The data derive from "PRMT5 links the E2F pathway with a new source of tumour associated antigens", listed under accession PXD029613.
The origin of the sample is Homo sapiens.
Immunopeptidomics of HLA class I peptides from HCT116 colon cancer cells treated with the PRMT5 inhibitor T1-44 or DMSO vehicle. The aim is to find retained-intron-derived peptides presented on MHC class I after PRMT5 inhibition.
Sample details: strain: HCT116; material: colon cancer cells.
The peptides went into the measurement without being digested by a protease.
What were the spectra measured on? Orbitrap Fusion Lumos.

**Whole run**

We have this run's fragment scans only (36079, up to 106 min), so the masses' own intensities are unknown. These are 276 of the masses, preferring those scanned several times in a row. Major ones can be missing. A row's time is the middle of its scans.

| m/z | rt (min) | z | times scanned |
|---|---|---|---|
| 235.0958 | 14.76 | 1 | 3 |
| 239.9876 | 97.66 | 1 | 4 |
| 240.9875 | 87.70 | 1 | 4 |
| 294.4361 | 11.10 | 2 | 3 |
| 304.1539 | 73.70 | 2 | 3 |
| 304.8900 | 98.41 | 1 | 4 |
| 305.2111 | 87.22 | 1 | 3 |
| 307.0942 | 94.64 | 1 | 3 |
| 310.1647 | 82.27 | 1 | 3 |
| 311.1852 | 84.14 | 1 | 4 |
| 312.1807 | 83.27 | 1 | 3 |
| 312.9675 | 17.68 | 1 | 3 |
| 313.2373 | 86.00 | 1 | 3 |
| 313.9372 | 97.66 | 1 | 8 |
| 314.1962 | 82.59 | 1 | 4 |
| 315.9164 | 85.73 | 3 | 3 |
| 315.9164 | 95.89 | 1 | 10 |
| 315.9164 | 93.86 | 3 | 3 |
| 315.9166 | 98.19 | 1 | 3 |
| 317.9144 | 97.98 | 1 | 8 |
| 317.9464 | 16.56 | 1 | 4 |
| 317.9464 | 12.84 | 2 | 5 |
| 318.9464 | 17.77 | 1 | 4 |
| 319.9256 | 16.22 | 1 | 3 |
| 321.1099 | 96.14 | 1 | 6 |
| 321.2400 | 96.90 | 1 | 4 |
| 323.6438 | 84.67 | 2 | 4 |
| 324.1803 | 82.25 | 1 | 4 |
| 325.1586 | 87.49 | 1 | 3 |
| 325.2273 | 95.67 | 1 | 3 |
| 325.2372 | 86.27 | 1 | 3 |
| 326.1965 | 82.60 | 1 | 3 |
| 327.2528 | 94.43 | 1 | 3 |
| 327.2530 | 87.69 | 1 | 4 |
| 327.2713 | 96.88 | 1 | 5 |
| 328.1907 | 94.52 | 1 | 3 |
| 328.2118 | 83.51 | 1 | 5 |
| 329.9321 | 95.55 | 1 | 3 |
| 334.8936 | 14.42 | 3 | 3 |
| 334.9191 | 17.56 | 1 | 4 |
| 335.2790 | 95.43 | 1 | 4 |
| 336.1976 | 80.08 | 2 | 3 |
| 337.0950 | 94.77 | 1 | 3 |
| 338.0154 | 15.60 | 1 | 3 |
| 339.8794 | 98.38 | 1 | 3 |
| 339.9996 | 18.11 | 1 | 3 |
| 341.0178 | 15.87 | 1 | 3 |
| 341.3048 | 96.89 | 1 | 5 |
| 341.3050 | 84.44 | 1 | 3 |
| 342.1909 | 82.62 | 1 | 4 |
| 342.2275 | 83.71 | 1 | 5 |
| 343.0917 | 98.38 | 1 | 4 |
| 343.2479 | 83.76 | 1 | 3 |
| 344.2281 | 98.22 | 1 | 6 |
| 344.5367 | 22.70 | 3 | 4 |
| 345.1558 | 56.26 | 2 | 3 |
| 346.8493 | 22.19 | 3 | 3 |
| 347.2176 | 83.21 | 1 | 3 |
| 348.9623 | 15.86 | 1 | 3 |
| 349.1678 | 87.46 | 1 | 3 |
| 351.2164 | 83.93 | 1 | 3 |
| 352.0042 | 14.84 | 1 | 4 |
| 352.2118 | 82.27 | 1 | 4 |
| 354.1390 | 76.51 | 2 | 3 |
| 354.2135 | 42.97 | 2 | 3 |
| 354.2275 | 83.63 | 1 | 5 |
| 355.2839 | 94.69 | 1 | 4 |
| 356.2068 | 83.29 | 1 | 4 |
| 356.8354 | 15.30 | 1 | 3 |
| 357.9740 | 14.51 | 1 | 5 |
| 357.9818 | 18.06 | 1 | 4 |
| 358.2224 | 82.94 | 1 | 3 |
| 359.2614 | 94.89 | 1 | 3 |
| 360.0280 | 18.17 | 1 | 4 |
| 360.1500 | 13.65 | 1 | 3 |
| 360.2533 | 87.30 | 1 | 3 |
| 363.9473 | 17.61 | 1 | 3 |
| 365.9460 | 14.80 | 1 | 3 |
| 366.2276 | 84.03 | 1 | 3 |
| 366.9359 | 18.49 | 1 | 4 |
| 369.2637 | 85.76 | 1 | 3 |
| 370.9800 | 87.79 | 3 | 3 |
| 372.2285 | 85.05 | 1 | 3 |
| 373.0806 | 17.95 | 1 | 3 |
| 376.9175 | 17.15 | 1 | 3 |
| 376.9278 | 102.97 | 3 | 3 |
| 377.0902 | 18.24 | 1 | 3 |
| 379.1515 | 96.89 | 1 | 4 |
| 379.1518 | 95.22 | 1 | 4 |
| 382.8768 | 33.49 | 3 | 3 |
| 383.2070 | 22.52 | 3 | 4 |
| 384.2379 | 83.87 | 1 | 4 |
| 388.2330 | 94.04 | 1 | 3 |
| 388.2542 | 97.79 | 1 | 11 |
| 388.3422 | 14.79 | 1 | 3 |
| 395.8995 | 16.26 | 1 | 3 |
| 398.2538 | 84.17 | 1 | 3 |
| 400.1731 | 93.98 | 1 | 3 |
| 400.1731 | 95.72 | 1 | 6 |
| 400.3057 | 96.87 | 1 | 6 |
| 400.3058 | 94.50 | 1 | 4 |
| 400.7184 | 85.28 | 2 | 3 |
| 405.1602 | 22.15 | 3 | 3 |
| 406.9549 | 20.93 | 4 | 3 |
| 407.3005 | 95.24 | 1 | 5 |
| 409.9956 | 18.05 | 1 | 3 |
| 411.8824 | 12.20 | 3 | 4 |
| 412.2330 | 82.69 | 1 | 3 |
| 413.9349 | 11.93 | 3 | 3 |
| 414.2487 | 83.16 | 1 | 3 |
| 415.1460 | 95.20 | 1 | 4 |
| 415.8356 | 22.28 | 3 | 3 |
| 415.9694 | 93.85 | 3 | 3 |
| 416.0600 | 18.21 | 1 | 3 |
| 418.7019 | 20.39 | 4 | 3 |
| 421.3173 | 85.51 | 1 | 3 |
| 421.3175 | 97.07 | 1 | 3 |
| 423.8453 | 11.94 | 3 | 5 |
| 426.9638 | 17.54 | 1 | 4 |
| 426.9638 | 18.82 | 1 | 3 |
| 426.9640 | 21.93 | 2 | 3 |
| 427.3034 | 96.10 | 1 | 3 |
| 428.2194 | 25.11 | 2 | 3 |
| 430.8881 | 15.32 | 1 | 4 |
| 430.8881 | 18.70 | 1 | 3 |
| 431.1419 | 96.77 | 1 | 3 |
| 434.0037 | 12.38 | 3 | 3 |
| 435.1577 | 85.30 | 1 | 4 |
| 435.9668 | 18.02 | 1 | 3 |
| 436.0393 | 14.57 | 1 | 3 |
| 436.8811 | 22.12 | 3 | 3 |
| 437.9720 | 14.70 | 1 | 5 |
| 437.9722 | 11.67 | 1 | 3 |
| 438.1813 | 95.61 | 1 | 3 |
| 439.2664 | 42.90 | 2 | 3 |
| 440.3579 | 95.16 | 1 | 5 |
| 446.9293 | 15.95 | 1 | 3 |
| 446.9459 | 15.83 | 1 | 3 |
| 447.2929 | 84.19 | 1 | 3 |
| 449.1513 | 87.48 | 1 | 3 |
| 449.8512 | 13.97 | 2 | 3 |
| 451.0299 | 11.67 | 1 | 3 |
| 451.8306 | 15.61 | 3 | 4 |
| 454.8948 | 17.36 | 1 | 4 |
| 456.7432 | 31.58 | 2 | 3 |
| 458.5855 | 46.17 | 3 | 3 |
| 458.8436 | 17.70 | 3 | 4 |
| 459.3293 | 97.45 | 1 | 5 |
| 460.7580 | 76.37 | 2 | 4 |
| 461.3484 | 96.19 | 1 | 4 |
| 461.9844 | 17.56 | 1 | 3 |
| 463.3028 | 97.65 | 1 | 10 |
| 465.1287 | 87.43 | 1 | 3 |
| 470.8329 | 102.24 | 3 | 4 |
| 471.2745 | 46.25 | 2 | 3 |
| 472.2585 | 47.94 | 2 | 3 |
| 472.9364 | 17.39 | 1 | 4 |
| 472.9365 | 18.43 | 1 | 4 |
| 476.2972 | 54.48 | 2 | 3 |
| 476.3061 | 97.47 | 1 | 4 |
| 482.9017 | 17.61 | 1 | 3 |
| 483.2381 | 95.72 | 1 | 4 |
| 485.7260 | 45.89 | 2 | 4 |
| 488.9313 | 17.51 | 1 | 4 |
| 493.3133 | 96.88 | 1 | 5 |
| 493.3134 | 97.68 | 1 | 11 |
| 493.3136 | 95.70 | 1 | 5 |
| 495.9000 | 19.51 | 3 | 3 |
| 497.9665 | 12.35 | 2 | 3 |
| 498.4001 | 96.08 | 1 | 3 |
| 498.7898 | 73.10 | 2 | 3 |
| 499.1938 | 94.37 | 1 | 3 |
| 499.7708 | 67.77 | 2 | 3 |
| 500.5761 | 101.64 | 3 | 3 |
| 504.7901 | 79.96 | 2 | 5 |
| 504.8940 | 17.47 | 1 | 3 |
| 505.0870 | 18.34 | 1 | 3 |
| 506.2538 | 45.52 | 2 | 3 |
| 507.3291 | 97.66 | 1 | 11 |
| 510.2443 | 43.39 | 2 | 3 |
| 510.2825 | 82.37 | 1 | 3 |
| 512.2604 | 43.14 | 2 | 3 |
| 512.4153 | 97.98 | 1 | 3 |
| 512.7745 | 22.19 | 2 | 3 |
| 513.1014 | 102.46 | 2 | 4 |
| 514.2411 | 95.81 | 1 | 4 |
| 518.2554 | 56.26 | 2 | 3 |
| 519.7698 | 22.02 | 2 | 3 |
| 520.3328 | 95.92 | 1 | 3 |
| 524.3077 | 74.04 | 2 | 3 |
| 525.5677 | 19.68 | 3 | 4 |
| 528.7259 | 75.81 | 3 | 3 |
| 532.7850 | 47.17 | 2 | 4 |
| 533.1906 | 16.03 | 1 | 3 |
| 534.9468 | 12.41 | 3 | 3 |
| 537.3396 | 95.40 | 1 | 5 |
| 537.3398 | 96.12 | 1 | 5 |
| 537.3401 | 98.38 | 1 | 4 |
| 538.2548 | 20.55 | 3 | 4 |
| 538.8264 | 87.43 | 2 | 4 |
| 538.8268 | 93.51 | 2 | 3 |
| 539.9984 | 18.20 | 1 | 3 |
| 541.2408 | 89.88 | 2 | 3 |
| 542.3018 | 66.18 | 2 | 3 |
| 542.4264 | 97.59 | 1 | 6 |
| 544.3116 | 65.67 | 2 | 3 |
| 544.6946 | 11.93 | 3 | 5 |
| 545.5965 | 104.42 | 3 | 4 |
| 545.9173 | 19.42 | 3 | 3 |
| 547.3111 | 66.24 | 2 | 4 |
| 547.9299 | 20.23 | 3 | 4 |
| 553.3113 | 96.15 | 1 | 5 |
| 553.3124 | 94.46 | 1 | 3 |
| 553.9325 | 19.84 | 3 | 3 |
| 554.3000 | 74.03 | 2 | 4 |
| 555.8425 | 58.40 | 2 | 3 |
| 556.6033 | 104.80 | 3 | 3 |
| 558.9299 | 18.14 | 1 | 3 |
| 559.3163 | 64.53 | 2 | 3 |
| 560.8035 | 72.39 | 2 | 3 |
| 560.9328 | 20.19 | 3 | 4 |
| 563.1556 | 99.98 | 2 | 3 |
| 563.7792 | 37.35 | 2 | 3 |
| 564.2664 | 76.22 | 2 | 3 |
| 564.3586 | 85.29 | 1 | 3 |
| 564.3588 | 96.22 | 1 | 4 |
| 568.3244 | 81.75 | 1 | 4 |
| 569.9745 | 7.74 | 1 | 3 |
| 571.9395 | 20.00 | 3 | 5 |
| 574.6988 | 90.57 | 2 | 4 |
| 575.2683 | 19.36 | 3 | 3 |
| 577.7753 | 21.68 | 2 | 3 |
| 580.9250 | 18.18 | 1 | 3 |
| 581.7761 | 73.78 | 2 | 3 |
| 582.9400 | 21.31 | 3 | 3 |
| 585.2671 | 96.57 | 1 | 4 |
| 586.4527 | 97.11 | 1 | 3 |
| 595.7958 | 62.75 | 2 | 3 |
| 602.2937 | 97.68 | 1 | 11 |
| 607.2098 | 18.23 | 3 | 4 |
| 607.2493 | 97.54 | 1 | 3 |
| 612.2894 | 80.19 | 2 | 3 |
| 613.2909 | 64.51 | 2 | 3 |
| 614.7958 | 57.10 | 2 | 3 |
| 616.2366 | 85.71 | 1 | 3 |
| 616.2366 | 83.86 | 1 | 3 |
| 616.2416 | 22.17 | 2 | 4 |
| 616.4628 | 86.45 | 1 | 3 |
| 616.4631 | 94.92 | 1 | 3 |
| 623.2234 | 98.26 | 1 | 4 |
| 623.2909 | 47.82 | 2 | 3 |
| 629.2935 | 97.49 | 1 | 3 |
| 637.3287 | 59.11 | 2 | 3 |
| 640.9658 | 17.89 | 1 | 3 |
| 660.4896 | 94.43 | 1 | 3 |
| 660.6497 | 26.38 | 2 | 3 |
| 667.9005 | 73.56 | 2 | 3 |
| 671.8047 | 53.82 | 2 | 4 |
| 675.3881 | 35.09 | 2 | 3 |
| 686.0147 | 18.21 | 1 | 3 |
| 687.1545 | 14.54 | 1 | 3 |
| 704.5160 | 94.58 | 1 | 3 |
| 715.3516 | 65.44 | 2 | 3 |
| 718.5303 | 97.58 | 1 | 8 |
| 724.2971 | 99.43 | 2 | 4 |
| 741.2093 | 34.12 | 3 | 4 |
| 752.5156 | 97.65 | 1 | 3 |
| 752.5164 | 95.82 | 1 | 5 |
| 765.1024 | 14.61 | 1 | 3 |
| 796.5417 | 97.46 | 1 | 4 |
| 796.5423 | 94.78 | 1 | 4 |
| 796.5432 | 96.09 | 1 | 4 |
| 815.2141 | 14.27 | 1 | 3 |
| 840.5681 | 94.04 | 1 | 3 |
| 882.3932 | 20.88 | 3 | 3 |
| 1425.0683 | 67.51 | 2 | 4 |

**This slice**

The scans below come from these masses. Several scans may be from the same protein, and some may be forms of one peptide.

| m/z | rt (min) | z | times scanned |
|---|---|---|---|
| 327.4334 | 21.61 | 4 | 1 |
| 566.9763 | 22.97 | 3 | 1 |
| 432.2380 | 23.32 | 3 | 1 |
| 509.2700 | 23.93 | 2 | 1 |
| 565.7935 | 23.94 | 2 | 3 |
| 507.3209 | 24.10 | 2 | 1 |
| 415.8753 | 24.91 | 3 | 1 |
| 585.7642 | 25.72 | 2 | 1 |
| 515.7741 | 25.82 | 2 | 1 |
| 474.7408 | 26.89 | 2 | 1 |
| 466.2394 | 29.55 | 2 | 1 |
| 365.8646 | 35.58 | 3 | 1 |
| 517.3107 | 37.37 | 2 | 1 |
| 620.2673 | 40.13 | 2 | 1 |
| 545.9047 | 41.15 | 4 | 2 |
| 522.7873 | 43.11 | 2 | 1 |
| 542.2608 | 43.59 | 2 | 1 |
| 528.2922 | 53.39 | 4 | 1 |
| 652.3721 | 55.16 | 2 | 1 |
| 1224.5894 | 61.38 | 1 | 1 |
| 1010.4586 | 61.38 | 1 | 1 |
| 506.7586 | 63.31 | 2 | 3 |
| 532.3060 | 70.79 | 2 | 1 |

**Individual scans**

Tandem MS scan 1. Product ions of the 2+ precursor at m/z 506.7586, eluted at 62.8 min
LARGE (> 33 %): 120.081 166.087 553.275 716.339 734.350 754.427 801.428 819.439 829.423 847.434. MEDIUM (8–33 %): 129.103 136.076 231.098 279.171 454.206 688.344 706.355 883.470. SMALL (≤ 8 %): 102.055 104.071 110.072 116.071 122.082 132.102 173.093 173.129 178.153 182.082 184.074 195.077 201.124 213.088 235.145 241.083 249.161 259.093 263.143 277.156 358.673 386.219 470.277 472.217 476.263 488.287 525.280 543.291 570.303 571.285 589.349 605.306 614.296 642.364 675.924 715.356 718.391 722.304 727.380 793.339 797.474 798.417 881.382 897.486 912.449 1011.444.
Hits:
1. EEGRVYLF (confidence 0.99)
Source protein: Integrin alpha-2 (ITGA2, P17301)
Ions assigned: 166.09 y1, 279.17 y2, 754.43 y6, 883.47 y7, 259.09 b2, 472.22 b4, 571.29 b5, 734.35 b6, 847.43 b7, 241.08 b2-H2O, 454.21 b4-H2O, 553.28 b5-H2O, 716.34 b6-H2O, 358.67 b6-H2O++, 829.42 b7-H2O, 102.06 a1, 231.10 a2, 543.29 a5, 706.36 a6, 819.44 a7, 249.16 YL-CO internal, 277.16 YL internal, 476.26 GRVY internal, 120.08 immonium F, 136.08 immonium Y

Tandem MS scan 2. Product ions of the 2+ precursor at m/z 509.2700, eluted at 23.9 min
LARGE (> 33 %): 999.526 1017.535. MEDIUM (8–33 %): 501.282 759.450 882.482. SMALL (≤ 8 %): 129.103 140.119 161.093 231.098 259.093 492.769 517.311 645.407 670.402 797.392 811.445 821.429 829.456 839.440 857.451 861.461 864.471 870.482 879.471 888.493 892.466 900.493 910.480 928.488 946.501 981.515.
Hits:
1. EENKRSLAA (confidence 0.99)
Source protein: Microfibrillar-associated protein 1 (MFAP1, P55081)
Ions assigned: 161.09 y2, 517.31 y5, 645.41 y6, 759.45 y7, 888.49 y8, 259.09 b2, 857.45 b7, 928.49 b8, 870.48 y8-H2O, 839.44 b7-H2O, 910.48 b8-H2O, 231.10 a2, 829.46 a7, 900.49 a8, 1017.54 prec

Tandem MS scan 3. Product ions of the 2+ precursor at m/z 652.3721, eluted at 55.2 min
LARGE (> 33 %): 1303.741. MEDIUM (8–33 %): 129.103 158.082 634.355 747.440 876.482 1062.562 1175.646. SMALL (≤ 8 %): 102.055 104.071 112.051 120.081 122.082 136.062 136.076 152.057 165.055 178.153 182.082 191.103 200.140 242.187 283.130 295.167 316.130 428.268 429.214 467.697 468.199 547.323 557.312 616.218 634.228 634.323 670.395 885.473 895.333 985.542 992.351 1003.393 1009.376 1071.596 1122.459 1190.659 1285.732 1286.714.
Hits:
1. KLWEISTGRTL (confidence 0.99)
Source protein: Cleavage stimulation factor subunit 1 (CSTF1, Q05048)
Ions assigned: 547.32 y5, 634.36 y6, 747.44 y7, 876.48 y8, 1062.56 y9, 1175.65 y10, 242.19 b2, 428.27 b3, 557.31 b4, 670.40 b5, 1071.60 b9, 1303.74 prec, 429.21 LWE internal, 102.06 immonium E

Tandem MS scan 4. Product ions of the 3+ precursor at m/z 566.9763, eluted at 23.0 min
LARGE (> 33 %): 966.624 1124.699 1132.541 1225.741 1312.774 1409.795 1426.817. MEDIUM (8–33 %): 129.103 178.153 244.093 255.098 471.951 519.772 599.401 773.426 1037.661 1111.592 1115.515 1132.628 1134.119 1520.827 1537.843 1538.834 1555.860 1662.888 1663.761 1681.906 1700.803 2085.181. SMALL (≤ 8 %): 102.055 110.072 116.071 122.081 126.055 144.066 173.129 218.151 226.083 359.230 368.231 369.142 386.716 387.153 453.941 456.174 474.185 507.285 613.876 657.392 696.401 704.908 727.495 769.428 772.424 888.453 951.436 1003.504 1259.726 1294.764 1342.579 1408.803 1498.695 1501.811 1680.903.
Hits:
1. (+42.01)-TENSTSAPAAKPKRAK (confidence 0.99)
Source protein: Histone H1.0 (H1-0, P07305)
Ions assigned: 218.15 y2, 599.40 y5, 727.50 y6, 966.62 y9, 1037.66 y10, 1124.70 y11, 1225.74 y12, 1312.77 y13, 1426.82 y14, 1555.86 y15, 144.07 b1, 387.15 b3, 474.19 b4, 129.10 y1-H2O, 1294.76 y13-H2O, 1408.80 y14-H2O, 1409.80 y14-NH3, 704.91 y14-H2O++, 1537.84 y15-H2O, 1538.83 y15-NH3, 769.43 y15-H2O++, 255.10 b2-H2O, 369.14 b3-H2O, 456.17 b4-H2O, 116.07 a1, 226.08 EN-H2O internal, 244.09 EN internal, 368.23 PAAK internal, 102.06 immonium E

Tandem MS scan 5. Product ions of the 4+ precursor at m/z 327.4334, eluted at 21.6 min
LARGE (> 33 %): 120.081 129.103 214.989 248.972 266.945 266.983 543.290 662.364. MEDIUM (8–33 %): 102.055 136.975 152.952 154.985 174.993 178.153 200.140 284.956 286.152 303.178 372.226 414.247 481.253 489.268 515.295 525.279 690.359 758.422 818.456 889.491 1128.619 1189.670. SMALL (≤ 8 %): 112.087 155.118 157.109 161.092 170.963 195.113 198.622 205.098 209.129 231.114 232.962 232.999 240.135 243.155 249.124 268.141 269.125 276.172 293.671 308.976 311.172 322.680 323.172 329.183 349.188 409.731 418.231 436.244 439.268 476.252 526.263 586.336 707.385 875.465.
Hits:
1. REKEFKAKEAA (confidence 0.99)
Source protein: V-type proton ATPase subunit G 1 (ATP6V1G1, O75348)
Ions assigned: 161.09 y2, 418.23 y4, 489.27 y5, 286.15 b2, 414.25 b3, 543.29 b4, 690.36 b5, 818.46 b6, 409.73 b6++, 889.49 b7, 875.47 y8-H2O, 268.14 b2-H2O, 269.13 b2-NH3, 198.62 b3-H2O++, 525.28 b4-H2O, 526.26 b4-NH3, 436.24 b7-H2O++, 1128.62 b9-H2O, 515.30 a4, 662.36 a5, 311.17 AKE-H2O internal, 329.18 AKE internal, 476.25 EFKA internal, 102.06 immonium E, 112.09 immonium R-NH3, 120.08 immonium F

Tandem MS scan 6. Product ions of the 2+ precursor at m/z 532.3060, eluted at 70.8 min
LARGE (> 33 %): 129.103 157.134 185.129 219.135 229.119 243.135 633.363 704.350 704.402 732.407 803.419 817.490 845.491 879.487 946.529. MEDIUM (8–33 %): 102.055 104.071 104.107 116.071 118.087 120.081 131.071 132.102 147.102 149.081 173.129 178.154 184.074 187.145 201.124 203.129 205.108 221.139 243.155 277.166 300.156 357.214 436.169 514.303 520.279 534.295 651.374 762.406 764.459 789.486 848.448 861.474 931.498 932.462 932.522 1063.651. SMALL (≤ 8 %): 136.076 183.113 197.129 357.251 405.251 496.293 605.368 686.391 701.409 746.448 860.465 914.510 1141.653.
Hits:
1. ALDIKYIEV (confidence 0.99)
Source protein: Tensin-4 (TNS4, Q8IZW8)
Ions assigned: 118.09 y1, 651.37 y5, 764.46 y6, 879.49 y7, 185.13 b2, 300.16 b3, 704.40 b6, 817.49 b7, 946.53 b8, 229.12 y2-H2O, 633.36 y5-H2O, 746.45 y6-H2O, 861.47 y7-H2O, 686.39 b6-H2O, 157.13 a2, 789.49 a7, 243.14 IE internal, 357.21 DIK internal, 405.25 IKY internal, 520.28 DIKY internal, 534.30 KYIE internal, 102.06 immonium E, 136.08 immonium Y

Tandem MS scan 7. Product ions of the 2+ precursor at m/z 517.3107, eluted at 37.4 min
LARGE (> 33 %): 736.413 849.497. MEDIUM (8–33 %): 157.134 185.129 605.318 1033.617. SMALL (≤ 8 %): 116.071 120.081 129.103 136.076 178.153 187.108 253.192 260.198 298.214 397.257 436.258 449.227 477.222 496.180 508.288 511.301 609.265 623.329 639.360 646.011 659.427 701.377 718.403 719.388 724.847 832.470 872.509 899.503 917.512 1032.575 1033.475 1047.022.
Hits:
1. ALLPQNHKL (confidence 0.99)
Source protein: Symplekin (SYMPK, Q92797)
Ions assigned: 260.20 y2, 397.26 y3, 511.30 y4, 639.36 y5, 736.41 y6, 849.50 y7, 185.13 b2, 298.21 b3, 719.39 y6-NH3, 832.47 y7-NH3, 157.13 a2, 1033.62 prec, 477.22 PQNH internal, 605.32 PQNHK internal

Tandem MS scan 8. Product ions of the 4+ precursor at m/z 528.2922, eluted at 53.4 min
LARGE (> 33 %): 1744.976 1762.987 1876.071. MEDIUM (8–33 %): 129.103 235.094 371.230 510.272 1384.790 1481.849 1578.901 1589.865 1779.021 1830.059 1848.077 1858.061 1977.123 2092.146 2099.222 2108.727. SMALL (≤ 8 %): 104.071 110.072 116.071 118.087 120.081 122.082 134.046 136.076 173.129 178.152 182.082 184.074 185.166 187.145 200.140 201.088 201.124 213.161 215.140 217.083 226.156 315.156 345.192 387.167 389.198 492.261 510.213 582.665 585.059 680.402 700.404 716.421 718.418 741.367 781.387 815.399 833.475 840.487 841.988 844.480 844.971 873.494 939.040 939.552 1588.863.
Hits:
1. (+42.01)-MNRLFGKAKPKAPPPSLTD (confidence 0.90)
Source protein: Charged multivesicular body protein 5 (CHMP5, Q9NZZ3)
Ions assigned: 134.05 y1, 235.09 y2, 1384.79 b12, 1481.85 b13, 1578.90 b14, 1762.99 b16, 1876.07 b17, 1977.12 b18, 217.08 y2-H2O, 1744.98 b16-H2O, 1858.06 b17-H2O, 1848.08 a17, 173.13 SL-CO internal, 187.15 LT-CO internal, 200.14 KA internal, 201.12 SL internal, 215.14 LT internal, 226.16 KP internal, 120.08 immonium F

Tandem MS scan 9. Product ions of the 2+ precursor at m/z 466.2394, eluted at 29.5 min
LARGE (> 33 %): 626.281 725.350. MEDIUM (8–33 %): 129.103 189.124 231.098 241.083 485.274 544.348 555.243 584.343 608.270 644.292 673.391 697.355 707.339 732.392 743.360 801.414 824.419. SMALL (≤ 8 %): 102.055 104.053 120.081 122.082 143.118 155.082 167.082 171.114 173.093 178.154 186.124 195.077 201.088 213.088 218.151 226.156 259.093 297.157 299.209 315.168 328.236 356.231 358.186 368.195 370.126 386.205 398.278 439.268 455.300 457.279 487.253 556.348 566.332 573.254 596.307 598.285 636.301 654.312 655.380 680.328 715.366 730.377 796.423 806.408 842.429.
Hits:
1. EEEGKAVVA (confidence 0.99)
Source protein: Serine/threonine-protein phosphatase 4 regulatory subunit 3B (PPP4R3B, Q5MIZ7)
Ions assigned: 189.12 y2, 544.35 y6, 673.39 y7, 259.09 b2, 573.25 b5, 644.29 b6, 743.36 b7, 842.43 b8, 171.11 y2-H2O, 655.38 y7-H2O, 241.08 b2-H2O, 370.13 b3-H2O, 555.24 b5-H2O, 626.28 b6-H2O, 725.35 b7-H2O, 824.42 b8-H2O, 102.06 a1, 231.10 a2, 715.37 a7, 186.12 GK internal, 297.16 EGK-H2O internal, 299.21 KAV internal, 315.17 EGK internal, 356.23 GKAV internal, 386.21 EGKA internal, 398.28 KAVV internal

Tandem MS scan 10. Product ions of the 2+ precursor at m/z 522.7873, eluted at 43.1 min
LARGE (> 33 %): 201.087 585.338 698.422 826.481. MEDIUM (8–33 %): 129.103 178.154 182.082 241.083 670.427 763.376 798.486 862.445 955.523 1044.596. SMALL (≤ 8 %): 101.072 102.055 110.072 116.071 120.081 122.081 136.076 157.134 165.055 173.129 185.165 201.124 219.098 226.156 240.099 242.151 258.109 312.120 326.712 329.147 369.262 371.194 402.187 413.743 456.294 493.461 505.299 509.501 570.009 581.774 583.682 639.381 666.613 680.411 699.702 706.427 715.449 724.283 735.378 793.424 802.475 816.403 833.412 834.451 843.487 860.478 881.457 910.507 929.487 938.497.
Hits:
1. RVISELQEA (confidence 0.99)
Source protein: Symplekin (SYMPK, Q92797)
Ions assigned: 219.10 y2, 369.26 b3, 456.29 b4, 585.34 b5, 698.42 b6, 826.48 b7, 413.74 b7++, 955.52 b8, 201.09 y2-H2O, 329.15 y3-H2O, 680.41 b6-H2O, 938.50 b8-NH3, 670.43 a6, 798.49 a7, 173.13 IS-CO internal, 201.12 IS internal, 240.10 QE-H2O internal, 242.15 LQ internal, 258.11 QE internal, 371.19 ELQ internal, 101.07 immonium Q, 102.06 immonium E

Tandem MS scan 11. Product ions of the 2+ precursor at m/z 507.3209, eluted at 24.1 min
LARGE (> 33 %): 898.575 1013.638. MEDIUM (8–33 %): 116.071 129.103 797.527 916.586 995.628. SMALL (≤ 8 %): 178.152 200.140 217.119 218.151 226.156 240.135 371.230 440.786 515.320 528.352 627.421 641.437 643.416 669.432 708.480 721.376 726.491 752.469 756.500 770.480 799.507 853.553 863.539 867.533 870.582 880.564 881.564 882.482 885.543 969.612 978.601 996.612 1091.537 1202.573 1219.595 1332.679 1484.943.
Hits:
1. KEIKKVATP (confidence 0.99)
Source protein: Histone H1.0 (H1-0, P07305)
Ions assigned: 116.07 y1, 217.12 y2, 515.32 y5, 643.42 y6, 756.50 y7, 885.54 y8, 371.23 b3, 627.42 b5, 726.49 b6, 797.53 b7, 898.58 b8, 867.53 y8-H2O, 240.14 b2-H2O, 708.48 b6-H2O, 880.56 b8-H2O, 440.79 b8-H2O++, 870.58 a8, 1013.64 prec

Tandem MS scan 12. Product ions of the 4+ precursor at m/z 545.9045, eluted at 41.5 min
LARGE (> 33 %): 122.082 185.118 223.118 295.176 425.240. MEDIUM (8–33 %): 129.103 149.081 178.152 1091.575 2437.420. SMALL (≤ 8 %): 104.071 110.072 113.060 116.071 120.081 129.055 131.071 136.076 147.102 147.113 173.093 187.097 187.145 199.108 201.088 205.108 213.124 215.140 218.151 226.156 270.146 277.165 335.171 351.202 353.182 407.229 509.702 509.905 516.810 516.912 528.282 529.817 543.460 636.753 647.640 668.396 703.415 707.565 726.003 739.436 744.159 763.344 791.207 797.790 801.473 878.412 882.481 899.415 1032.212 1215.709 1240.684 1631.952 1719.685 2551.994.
Hits: no reliable match

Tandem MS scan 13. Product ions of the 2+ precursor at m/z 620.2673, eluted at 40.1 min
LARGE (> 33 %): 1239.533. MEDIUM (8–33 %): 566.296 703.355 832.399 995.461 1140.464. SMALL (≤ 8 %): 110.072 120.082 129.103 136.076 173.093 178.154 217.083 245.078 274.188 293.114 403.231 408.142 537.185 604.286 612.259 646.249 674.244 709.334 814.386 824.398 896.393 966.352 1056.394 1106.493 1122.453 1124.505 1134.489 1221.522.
Hits:
1. DEYEHYERV (confidence 0.99)
Source protein: Dual specificity protein phosphatase CDC14A (CDC14A, Q9UNH5)
Ions assigned: 274.19 y2, 403.23 y3, 566.30 y4, 703.36 y5, 832.40 y6, 995.46 y7, 1124.51 y8, 245.08 b2, 408.14 b3, 537.19 b4, 674.24 b5, 966.35 b7, 1122.45 b8, 814.39 y6-H2O, 1106.49 y8-H2O, 217.08 a2, 646.25 a5, 1239.53 prec, 293.11 EY internal, 110.07 immonium H, 136.08 immonium Y

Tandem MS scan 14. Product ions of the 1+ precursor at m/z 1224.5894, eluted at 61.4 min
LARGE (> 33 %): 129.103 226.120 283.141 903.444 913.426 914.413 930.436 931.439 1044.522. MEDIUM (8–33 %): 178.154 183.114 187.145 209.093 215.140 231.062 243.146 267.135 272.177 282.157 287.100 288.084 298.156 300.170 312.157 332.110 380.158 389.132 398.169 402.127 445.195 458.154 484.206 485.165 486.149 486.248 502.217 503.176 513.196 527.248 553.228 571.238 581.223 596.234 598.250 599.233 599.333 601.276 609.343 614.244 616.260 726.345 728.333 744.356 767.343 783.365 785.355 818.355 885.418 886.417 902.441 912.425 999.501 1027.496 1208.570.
Hits:
1. LTDDGNKWLY (confidence 0.99)
Source protein: 26S proteasome non-ATPase regulatory subunit 2 (PSMD2, Q13200)
Ions assigned: 609.34 y4, 215.14 b2, 445.20 b4, 502.22 b5, 616.26 b6, 744.36 b7, 930.44 b8, 484.21 b5-H2O, 598.25 b6-H2O, 599.23 b6-NH3, 726.35 b7-H2O, 912.43 b8-H2O, 187.15 a2, 902.44 a8

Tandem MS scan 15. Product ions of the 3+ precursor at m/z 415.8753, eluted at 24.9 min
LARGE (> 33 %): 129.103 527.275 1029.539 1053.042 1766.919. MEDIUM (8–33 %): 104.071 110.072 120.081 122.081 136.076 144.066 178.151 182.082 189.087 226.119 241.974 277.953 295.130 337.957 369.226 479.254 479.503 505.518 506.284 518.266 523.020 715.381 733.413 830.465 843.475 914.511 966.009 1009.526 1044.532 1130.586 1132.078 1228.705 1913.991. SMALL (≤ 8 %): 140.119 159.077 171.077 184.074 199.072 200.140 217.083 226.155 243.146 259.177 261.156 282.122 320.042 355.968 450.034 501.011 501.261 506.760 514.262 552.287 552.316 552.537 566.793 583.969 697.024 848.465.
Hits:
1. DTDAKYKNKY (confidence 0.99)
Source protein: PHD finger protein 3 (PHF3, Q92576)
Ions assigned: 182.08 y1, 552.32 y4, 715.38 y5, 843.48 y6, 914.51 y7, 1029.54 y8, 1130.59 y9, 217.08 b2, 506.76 y8-NH3++, 199.07 b2-H2O, 189.09 a2, 136.08 immonium Y

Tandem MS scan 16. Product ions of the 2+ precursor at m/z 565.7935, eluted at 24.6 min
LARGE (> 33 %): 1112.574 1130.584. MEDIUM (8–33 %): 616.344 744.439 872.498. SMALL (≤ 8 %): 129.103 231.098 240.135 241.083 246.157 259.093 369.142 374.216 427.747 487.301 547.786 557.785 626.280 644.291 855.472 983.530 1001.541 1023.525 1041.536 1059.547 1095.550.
Hits:
1. EEQKELQRA (confidence 0.99)
Source protein: Nitric oxide synthase-interacting protein (NOSIP, Q9Y314)
Ions assigned: 246.16 y2, 374.22 y3, 487.30 y4, 616.34 y5, 744.44 y6, 872.50 y7, 1001.54 y8, 259.09 b2, 644.29 b5, 1041.54 b8, 855.47 y7-NH3, 427.75 y7-H2O++, 983.53 y8-H2O, 241.08 b2-H2O, 369.14 b3-H2O, 626.28 b5-H2O, 1023.53 b8-H2O, 231.10 a2, 1130.58 prec

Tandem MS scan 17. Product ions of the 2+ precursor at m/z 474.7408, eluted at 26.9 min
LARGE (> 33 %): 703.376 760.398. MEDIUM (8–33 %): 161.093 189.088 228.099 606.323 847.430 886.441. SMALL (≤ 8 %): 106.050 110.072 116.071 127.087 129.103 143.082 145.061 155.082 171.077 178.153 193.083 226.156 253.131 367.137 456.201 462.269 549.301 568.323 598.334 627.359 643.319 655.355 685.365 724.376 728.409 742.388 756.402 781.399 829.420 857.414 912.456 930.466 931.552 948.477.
Hits:
1. TSGPGSRISS (confidence 0.99)
Source protein: Keratin, type II cytoskeletal 8 (KRT8, P05787) (or a close relative)
Ions assigned: 106.05 y1, 193.08 y2, 462.27 y4, 549.30 y5, 606.32 y6, 703.38 y7, 760.40 y8, 847.43 y9, 189.09 b2, 643.32 b7, 756.40 b8, 685.37 y7-H2O, 742.39 y8-H2O, 829.42 y9-H2O, 171.08 b2-H2O, 228.10 b3-H2O, 161.09 a2, 728.41 a8, 948.48 prec, 127.09 GP-CO internal, 145.06 SG internal, 155.08 GP internal, 598.33 PGSRIS internal

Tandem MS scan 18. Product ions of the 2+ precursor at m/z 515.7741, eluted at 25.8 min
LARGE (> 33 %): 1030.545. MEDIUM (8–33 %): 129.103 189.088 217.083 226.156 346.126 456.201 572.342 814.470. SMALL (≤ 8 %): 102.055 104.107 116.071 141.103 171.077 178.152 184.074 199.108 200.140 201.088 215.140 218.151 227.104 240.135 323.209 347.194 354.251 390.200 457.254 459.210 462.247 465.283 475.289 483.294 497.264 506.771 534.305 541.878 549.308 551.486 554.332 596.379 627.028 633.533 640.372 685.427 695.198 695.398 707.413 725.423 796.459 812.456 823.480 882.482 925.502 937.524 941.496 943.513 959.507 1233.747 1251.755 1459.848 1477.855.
Hits:
1. SEELPKKEA (confidence 0.90)
2. SEELPKEAK (confidence 0.05)
Source protein: DNA-directed RNA polymerase III subunit RPC8 (POLR3H, Q9Y535)
Ions assigned, assuming the first: 347.19 y3, 475.29 y4, 572.34 y5, 685.43 y6, 814.47 y7, 943.51 y8, 217.08 b2, 346.13 b3, 459.21 b4, 812.46 b7, 941.50 b8, 201.09 y2-H2O, 554.33 y5-H2O, 796.46 y7-H2O, 925.50 y8-H2O, 462.25 b8-H2O++, 189.09 a2, 506.77 prec-H2O++, 1030.55 prec, 354.25 PKK internal, 483.29 PKKE internal, 102.06 immonium E

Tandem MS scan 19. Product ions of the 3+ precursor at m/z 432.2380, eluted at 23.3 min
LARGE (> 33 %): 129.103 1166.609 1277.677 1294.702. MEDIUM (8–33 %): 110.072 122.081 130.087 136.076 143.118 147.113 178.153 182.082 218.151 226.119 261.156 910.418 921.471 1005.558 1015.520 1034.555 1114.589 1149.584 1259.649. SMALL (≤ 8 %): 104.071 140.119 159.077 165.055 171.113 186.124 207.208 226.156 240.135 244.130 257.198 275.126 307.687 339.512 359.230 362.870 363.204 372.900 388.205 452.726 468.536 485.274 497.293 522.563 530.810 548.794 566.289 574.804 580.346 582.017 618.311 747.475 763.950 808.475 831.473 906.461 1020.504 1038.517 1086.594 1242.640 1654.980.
Hits:
1. KKKYEDEINK (confidence 0.99)
Source protein: Keratin, type II cytoskeletal 3 (KRT3, P12035) (or a close relative), a common contaminant
Ions assigned: 147.11 y1, 261.16 y2, 618.31 y5, 910.42 y7, 1038.52 y8, 1166.61 y9, 257.20 b2, 129.10 b2++, 921.47 b7, 1034.56 b8, 574.80 b9++, 130.09 y1-NH3, 244.13 y2-NH3, 485.27 y4-H2O, 1020.50 y8-H2O, 1149.58 y9-NH3, 388.21 b6-NH3++, 452.73 b7-NH3++, 566.29 b9-NH3++, 1294.70 prec, 136.08 immonium Y

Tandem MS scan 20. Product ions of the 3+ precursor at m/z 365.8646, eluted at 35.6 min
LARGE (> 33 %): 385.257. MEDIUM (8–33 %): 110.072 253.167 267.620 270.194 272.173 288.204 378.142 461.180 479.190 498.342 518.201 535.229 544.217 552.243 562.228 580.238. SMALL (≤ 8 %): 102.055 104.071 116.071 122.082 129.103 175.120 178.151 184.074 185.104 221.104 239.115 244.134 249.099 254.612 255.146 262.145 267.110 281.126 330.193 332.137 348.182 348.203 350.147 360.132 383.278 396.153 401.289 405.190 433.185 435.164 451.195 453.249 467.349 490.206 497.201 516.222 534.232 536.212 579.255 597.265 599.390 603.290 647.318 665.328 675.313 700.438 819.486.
Hits:
1. EEHTTILRP (confidence 0.99)
Source protein: Dual specificity protein phosphatase CDC14A (CDC14A, Q9UNH5)
Ions assigned: 116.07 y1, 272.17 y2, 385.26 y3, 498.34 y4, 599.39 y5, 700.44 y6, 396.15 b3, 497.20 b4, 255.15 y2-NH3, 819.49 y7-H2O, 378.14 b3-H2O, 479.19 b4-H2O, 580.24 b5-H2O, 102.06 a1, 221.10 HT-H2O internal, 239.12 HT internal, 249.10 EH-H2O internal, 267.11 EH internal, 270.19 LR internal, 383.28 ILR internal, 453.25 HTTI internal, 110.07 immonium H

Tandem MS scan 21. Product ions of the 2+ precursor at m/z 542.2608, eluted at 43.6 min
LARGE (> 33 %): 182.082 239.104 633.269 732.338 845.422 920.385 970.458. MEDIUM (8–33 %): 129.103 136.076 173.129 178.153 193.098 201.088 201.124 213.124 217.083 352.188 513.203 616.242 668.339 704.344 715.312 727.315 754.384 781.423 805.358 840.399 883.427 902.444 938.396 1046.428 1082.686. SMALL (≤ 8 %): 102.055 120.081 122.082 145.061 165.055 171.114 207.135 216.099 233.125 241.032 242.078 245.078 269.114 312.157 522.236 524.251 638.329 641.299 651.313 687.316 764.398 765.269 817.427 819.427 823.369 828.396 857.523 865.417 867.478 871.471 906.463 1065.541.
Hits:
1. KM(+15.99)DNQVLGY (confidence 0.99)
Source protein: Dematin (DMTN, Q08495)
Ions assigned: 182.08 y1, 239.10 y2, 352.19 y3, 633.27 b5, 732.34 b6, 845.42 b7, 902.44 b8, 938.40 y8-NH3, 616.24 b5-NH3, 668.34 b6-CH4SO, 715.31 b6-NH3, 781.42 b7-CH4SO, 828.40 b7-NH3, 704.34 a6, 817.43 a7, 171.11 LG internal, 136.08 immonium Y

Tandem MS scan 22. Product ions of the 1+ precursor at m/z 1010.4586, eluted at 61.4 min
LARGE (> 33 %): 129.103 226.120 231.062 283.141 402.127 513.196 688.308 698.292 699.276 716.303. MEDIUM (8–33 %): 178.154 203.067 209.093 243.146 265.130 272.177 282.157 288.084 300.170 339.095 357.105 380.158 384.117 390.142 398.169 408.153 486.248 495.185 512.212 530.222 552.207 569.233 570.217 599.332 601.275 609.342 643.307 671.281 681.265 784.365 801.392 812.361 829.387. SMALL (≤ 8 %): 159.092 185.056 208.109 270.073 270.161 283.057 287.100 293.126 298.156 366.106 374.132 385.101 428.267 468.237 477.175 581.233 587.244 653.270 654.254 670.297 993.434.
Against scan 14, the neutral mass is about 214.13 Da lighter. Recurring here: scan 14's y4. Moved by the same mass: that scan's b4 to 231.06 (b2 here), b5 to 288.08 (b3 here), b6 to 402.13 (b4 here), b7 to 530.22 (b5 here), b8 to 716.30 (b6 here).
Hits:
1. DDGNKWLY (confidence 0.99)
Source protein: 26S proteasome non-ATPase regulatory subunit 2 (PSMD2, Q13200)
Ions assigned: 609.34 y4, 231.06 b2, 288.08 b3, 402.13 b4, 530.22 b5, 716.30 b6, 829.39 b7, 384.12 b4-H2O, 385.10 b4-NH3, 512.21 b5-H2O, 513.20 b5-NH3, 698.29 b6-H2O, 699.28 b6-NH3, 812.36 b7-NH3, 203.07 a2, 374.13 a4, 688.31 a6, 801.39 a7, 993.43 prec-NH3, 243.15 NK internal, 272.18 WL-CO internal, 287.10 DGN internal, 300.17 WL internal, 428.27 KWL internal, 486.25 GNKW internal, 159.09 immonium W

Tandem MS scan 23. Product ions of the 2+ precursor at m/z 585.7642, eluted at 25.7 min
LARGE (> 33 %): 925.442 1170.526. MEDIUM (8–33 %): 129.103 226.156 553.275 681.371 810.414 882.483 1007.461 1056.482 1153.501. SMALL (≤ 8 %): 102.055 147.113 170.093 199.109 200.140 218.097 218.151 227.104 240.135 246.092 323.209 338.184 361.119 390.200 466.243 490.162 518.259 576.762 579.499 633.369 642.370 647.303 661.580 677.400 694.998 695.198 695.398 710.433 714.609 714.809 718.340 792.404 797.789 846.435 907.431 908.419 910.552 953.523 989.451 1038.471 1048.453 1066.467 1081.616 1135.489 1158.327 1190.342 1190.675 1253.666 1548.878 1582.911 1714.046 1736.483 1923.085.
Hits:
1. NMDEKSQRY (confidence 0.99)
Source protein: ATP-sensitive inward rectifier potassium channel 12 (KCNJ12, Q14500) (or a close relative)
Ions assigned: 338.18 y2, 466.24 y3, 553.28 y4, 681.37 y5, 810.41 y6, 925.44 y7, 1056.48 y8, 246.09 b2, 361.12 b3, 490.16 b4, 989.45 b8, 792.40 y6-H2O, 907.43 y7-H2O, 908.42 y7-NH3, 1038.47 y8-H2O, 218.10 a2, 576.76 prec-H2O++, 1170.53 prec, 102.06 immonium E

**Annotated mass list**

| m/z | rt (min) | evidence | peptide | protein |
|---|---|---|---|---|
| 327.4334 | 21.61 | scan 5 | REKEFKAKEAA | ATP6V1G1 |
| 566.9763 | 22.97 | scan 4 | (+42.01)-TENSTSAPAAKPKRAK | H1-0 |
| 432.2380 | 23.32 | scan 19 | KKKYEDEINK | KRT3 (or a close relative), a contaminant |
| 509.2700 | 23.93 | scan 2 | EENKRSLAA | MFAP1 |
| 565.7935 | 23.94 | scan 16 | EEQKELQRA | NOSIP |
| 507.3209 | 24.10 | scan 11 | KEIKKVATP | H1-0 |
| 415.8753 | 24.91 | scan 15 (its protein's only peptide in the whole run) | DTDAKYKNKY | PHF3 (rests on one peptide) |
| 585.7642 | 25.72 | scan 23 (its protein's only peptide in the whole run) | NMDEKSQRY | KCNJ12 (or a close relative) (rests on one peptide) |
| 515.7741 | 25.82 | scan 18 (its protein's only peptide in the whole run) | SEELPKKEA | POLR3H (rests on one peptide) |
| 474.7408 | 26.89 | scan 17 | TSGPGSRISS | KRT8 (or a close relative) |
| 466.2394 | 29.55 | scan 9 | EEEGKAVVA | PPP4R3B |
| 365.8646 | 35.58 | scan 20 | EEHTTILRP | CDC14A |
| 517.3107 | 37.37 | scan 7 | ALLPQNHKL | SYMPK |
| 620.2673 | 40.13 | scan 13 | DEYEHYERV | CDC14A |
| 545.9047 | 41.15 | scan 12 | not assigned | - |
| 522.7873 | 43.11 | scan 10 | RVISELQEA | SYMPK |
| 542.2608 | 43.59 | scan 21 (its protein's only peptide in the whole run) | KM(+15.99)DNQVLGY | DMTN (rests on one peptide) |
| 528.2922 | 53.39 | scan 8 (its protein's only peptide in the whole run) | (+42.01)-MNRLFGKAKPKAPPPSLTD | CHMP5 (rests on one peptide) |
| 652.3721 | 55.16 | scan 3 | KLWEISTGRTL | CSTF1 |
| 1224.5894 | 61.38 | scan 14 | LTDDGNKWLY | PSMD2 |
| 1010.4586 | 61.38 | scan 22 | DDGNKWLY | PSMD2 |
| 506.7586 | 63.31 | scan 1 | EEGRVYLF | ITGA2 |
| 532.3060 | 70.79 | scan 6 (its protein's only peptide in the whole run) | ALDIKYIEV | TNS4 (rests on one peptide) |

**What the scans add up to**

- Scans 4 and 11: 2 peptides of Histone H1.0 (H1-0, P07305). These scans cover residues 2-17 and 112-120 of its 194 residues.
- Scans 7 and 10: 2 peptides of Symplekin (SYMPK, Q92797). These scans cover residues 148-156 and 796-804 of its 1274 residues.
- Scans 13 and 20: 2 peptides of Dual specificity protein phosphatase CDC14A (CDC14A, Q9UNH5). These scans cover residues 167-175 and 559-567 of its 594 residues.
- Scans 14 and 22: 2 peptides of 26S proteasome non-ATPase regulatory subunit 2 (PSMD2, Q13200). These scans cover residues 391-400 of its 908 residues.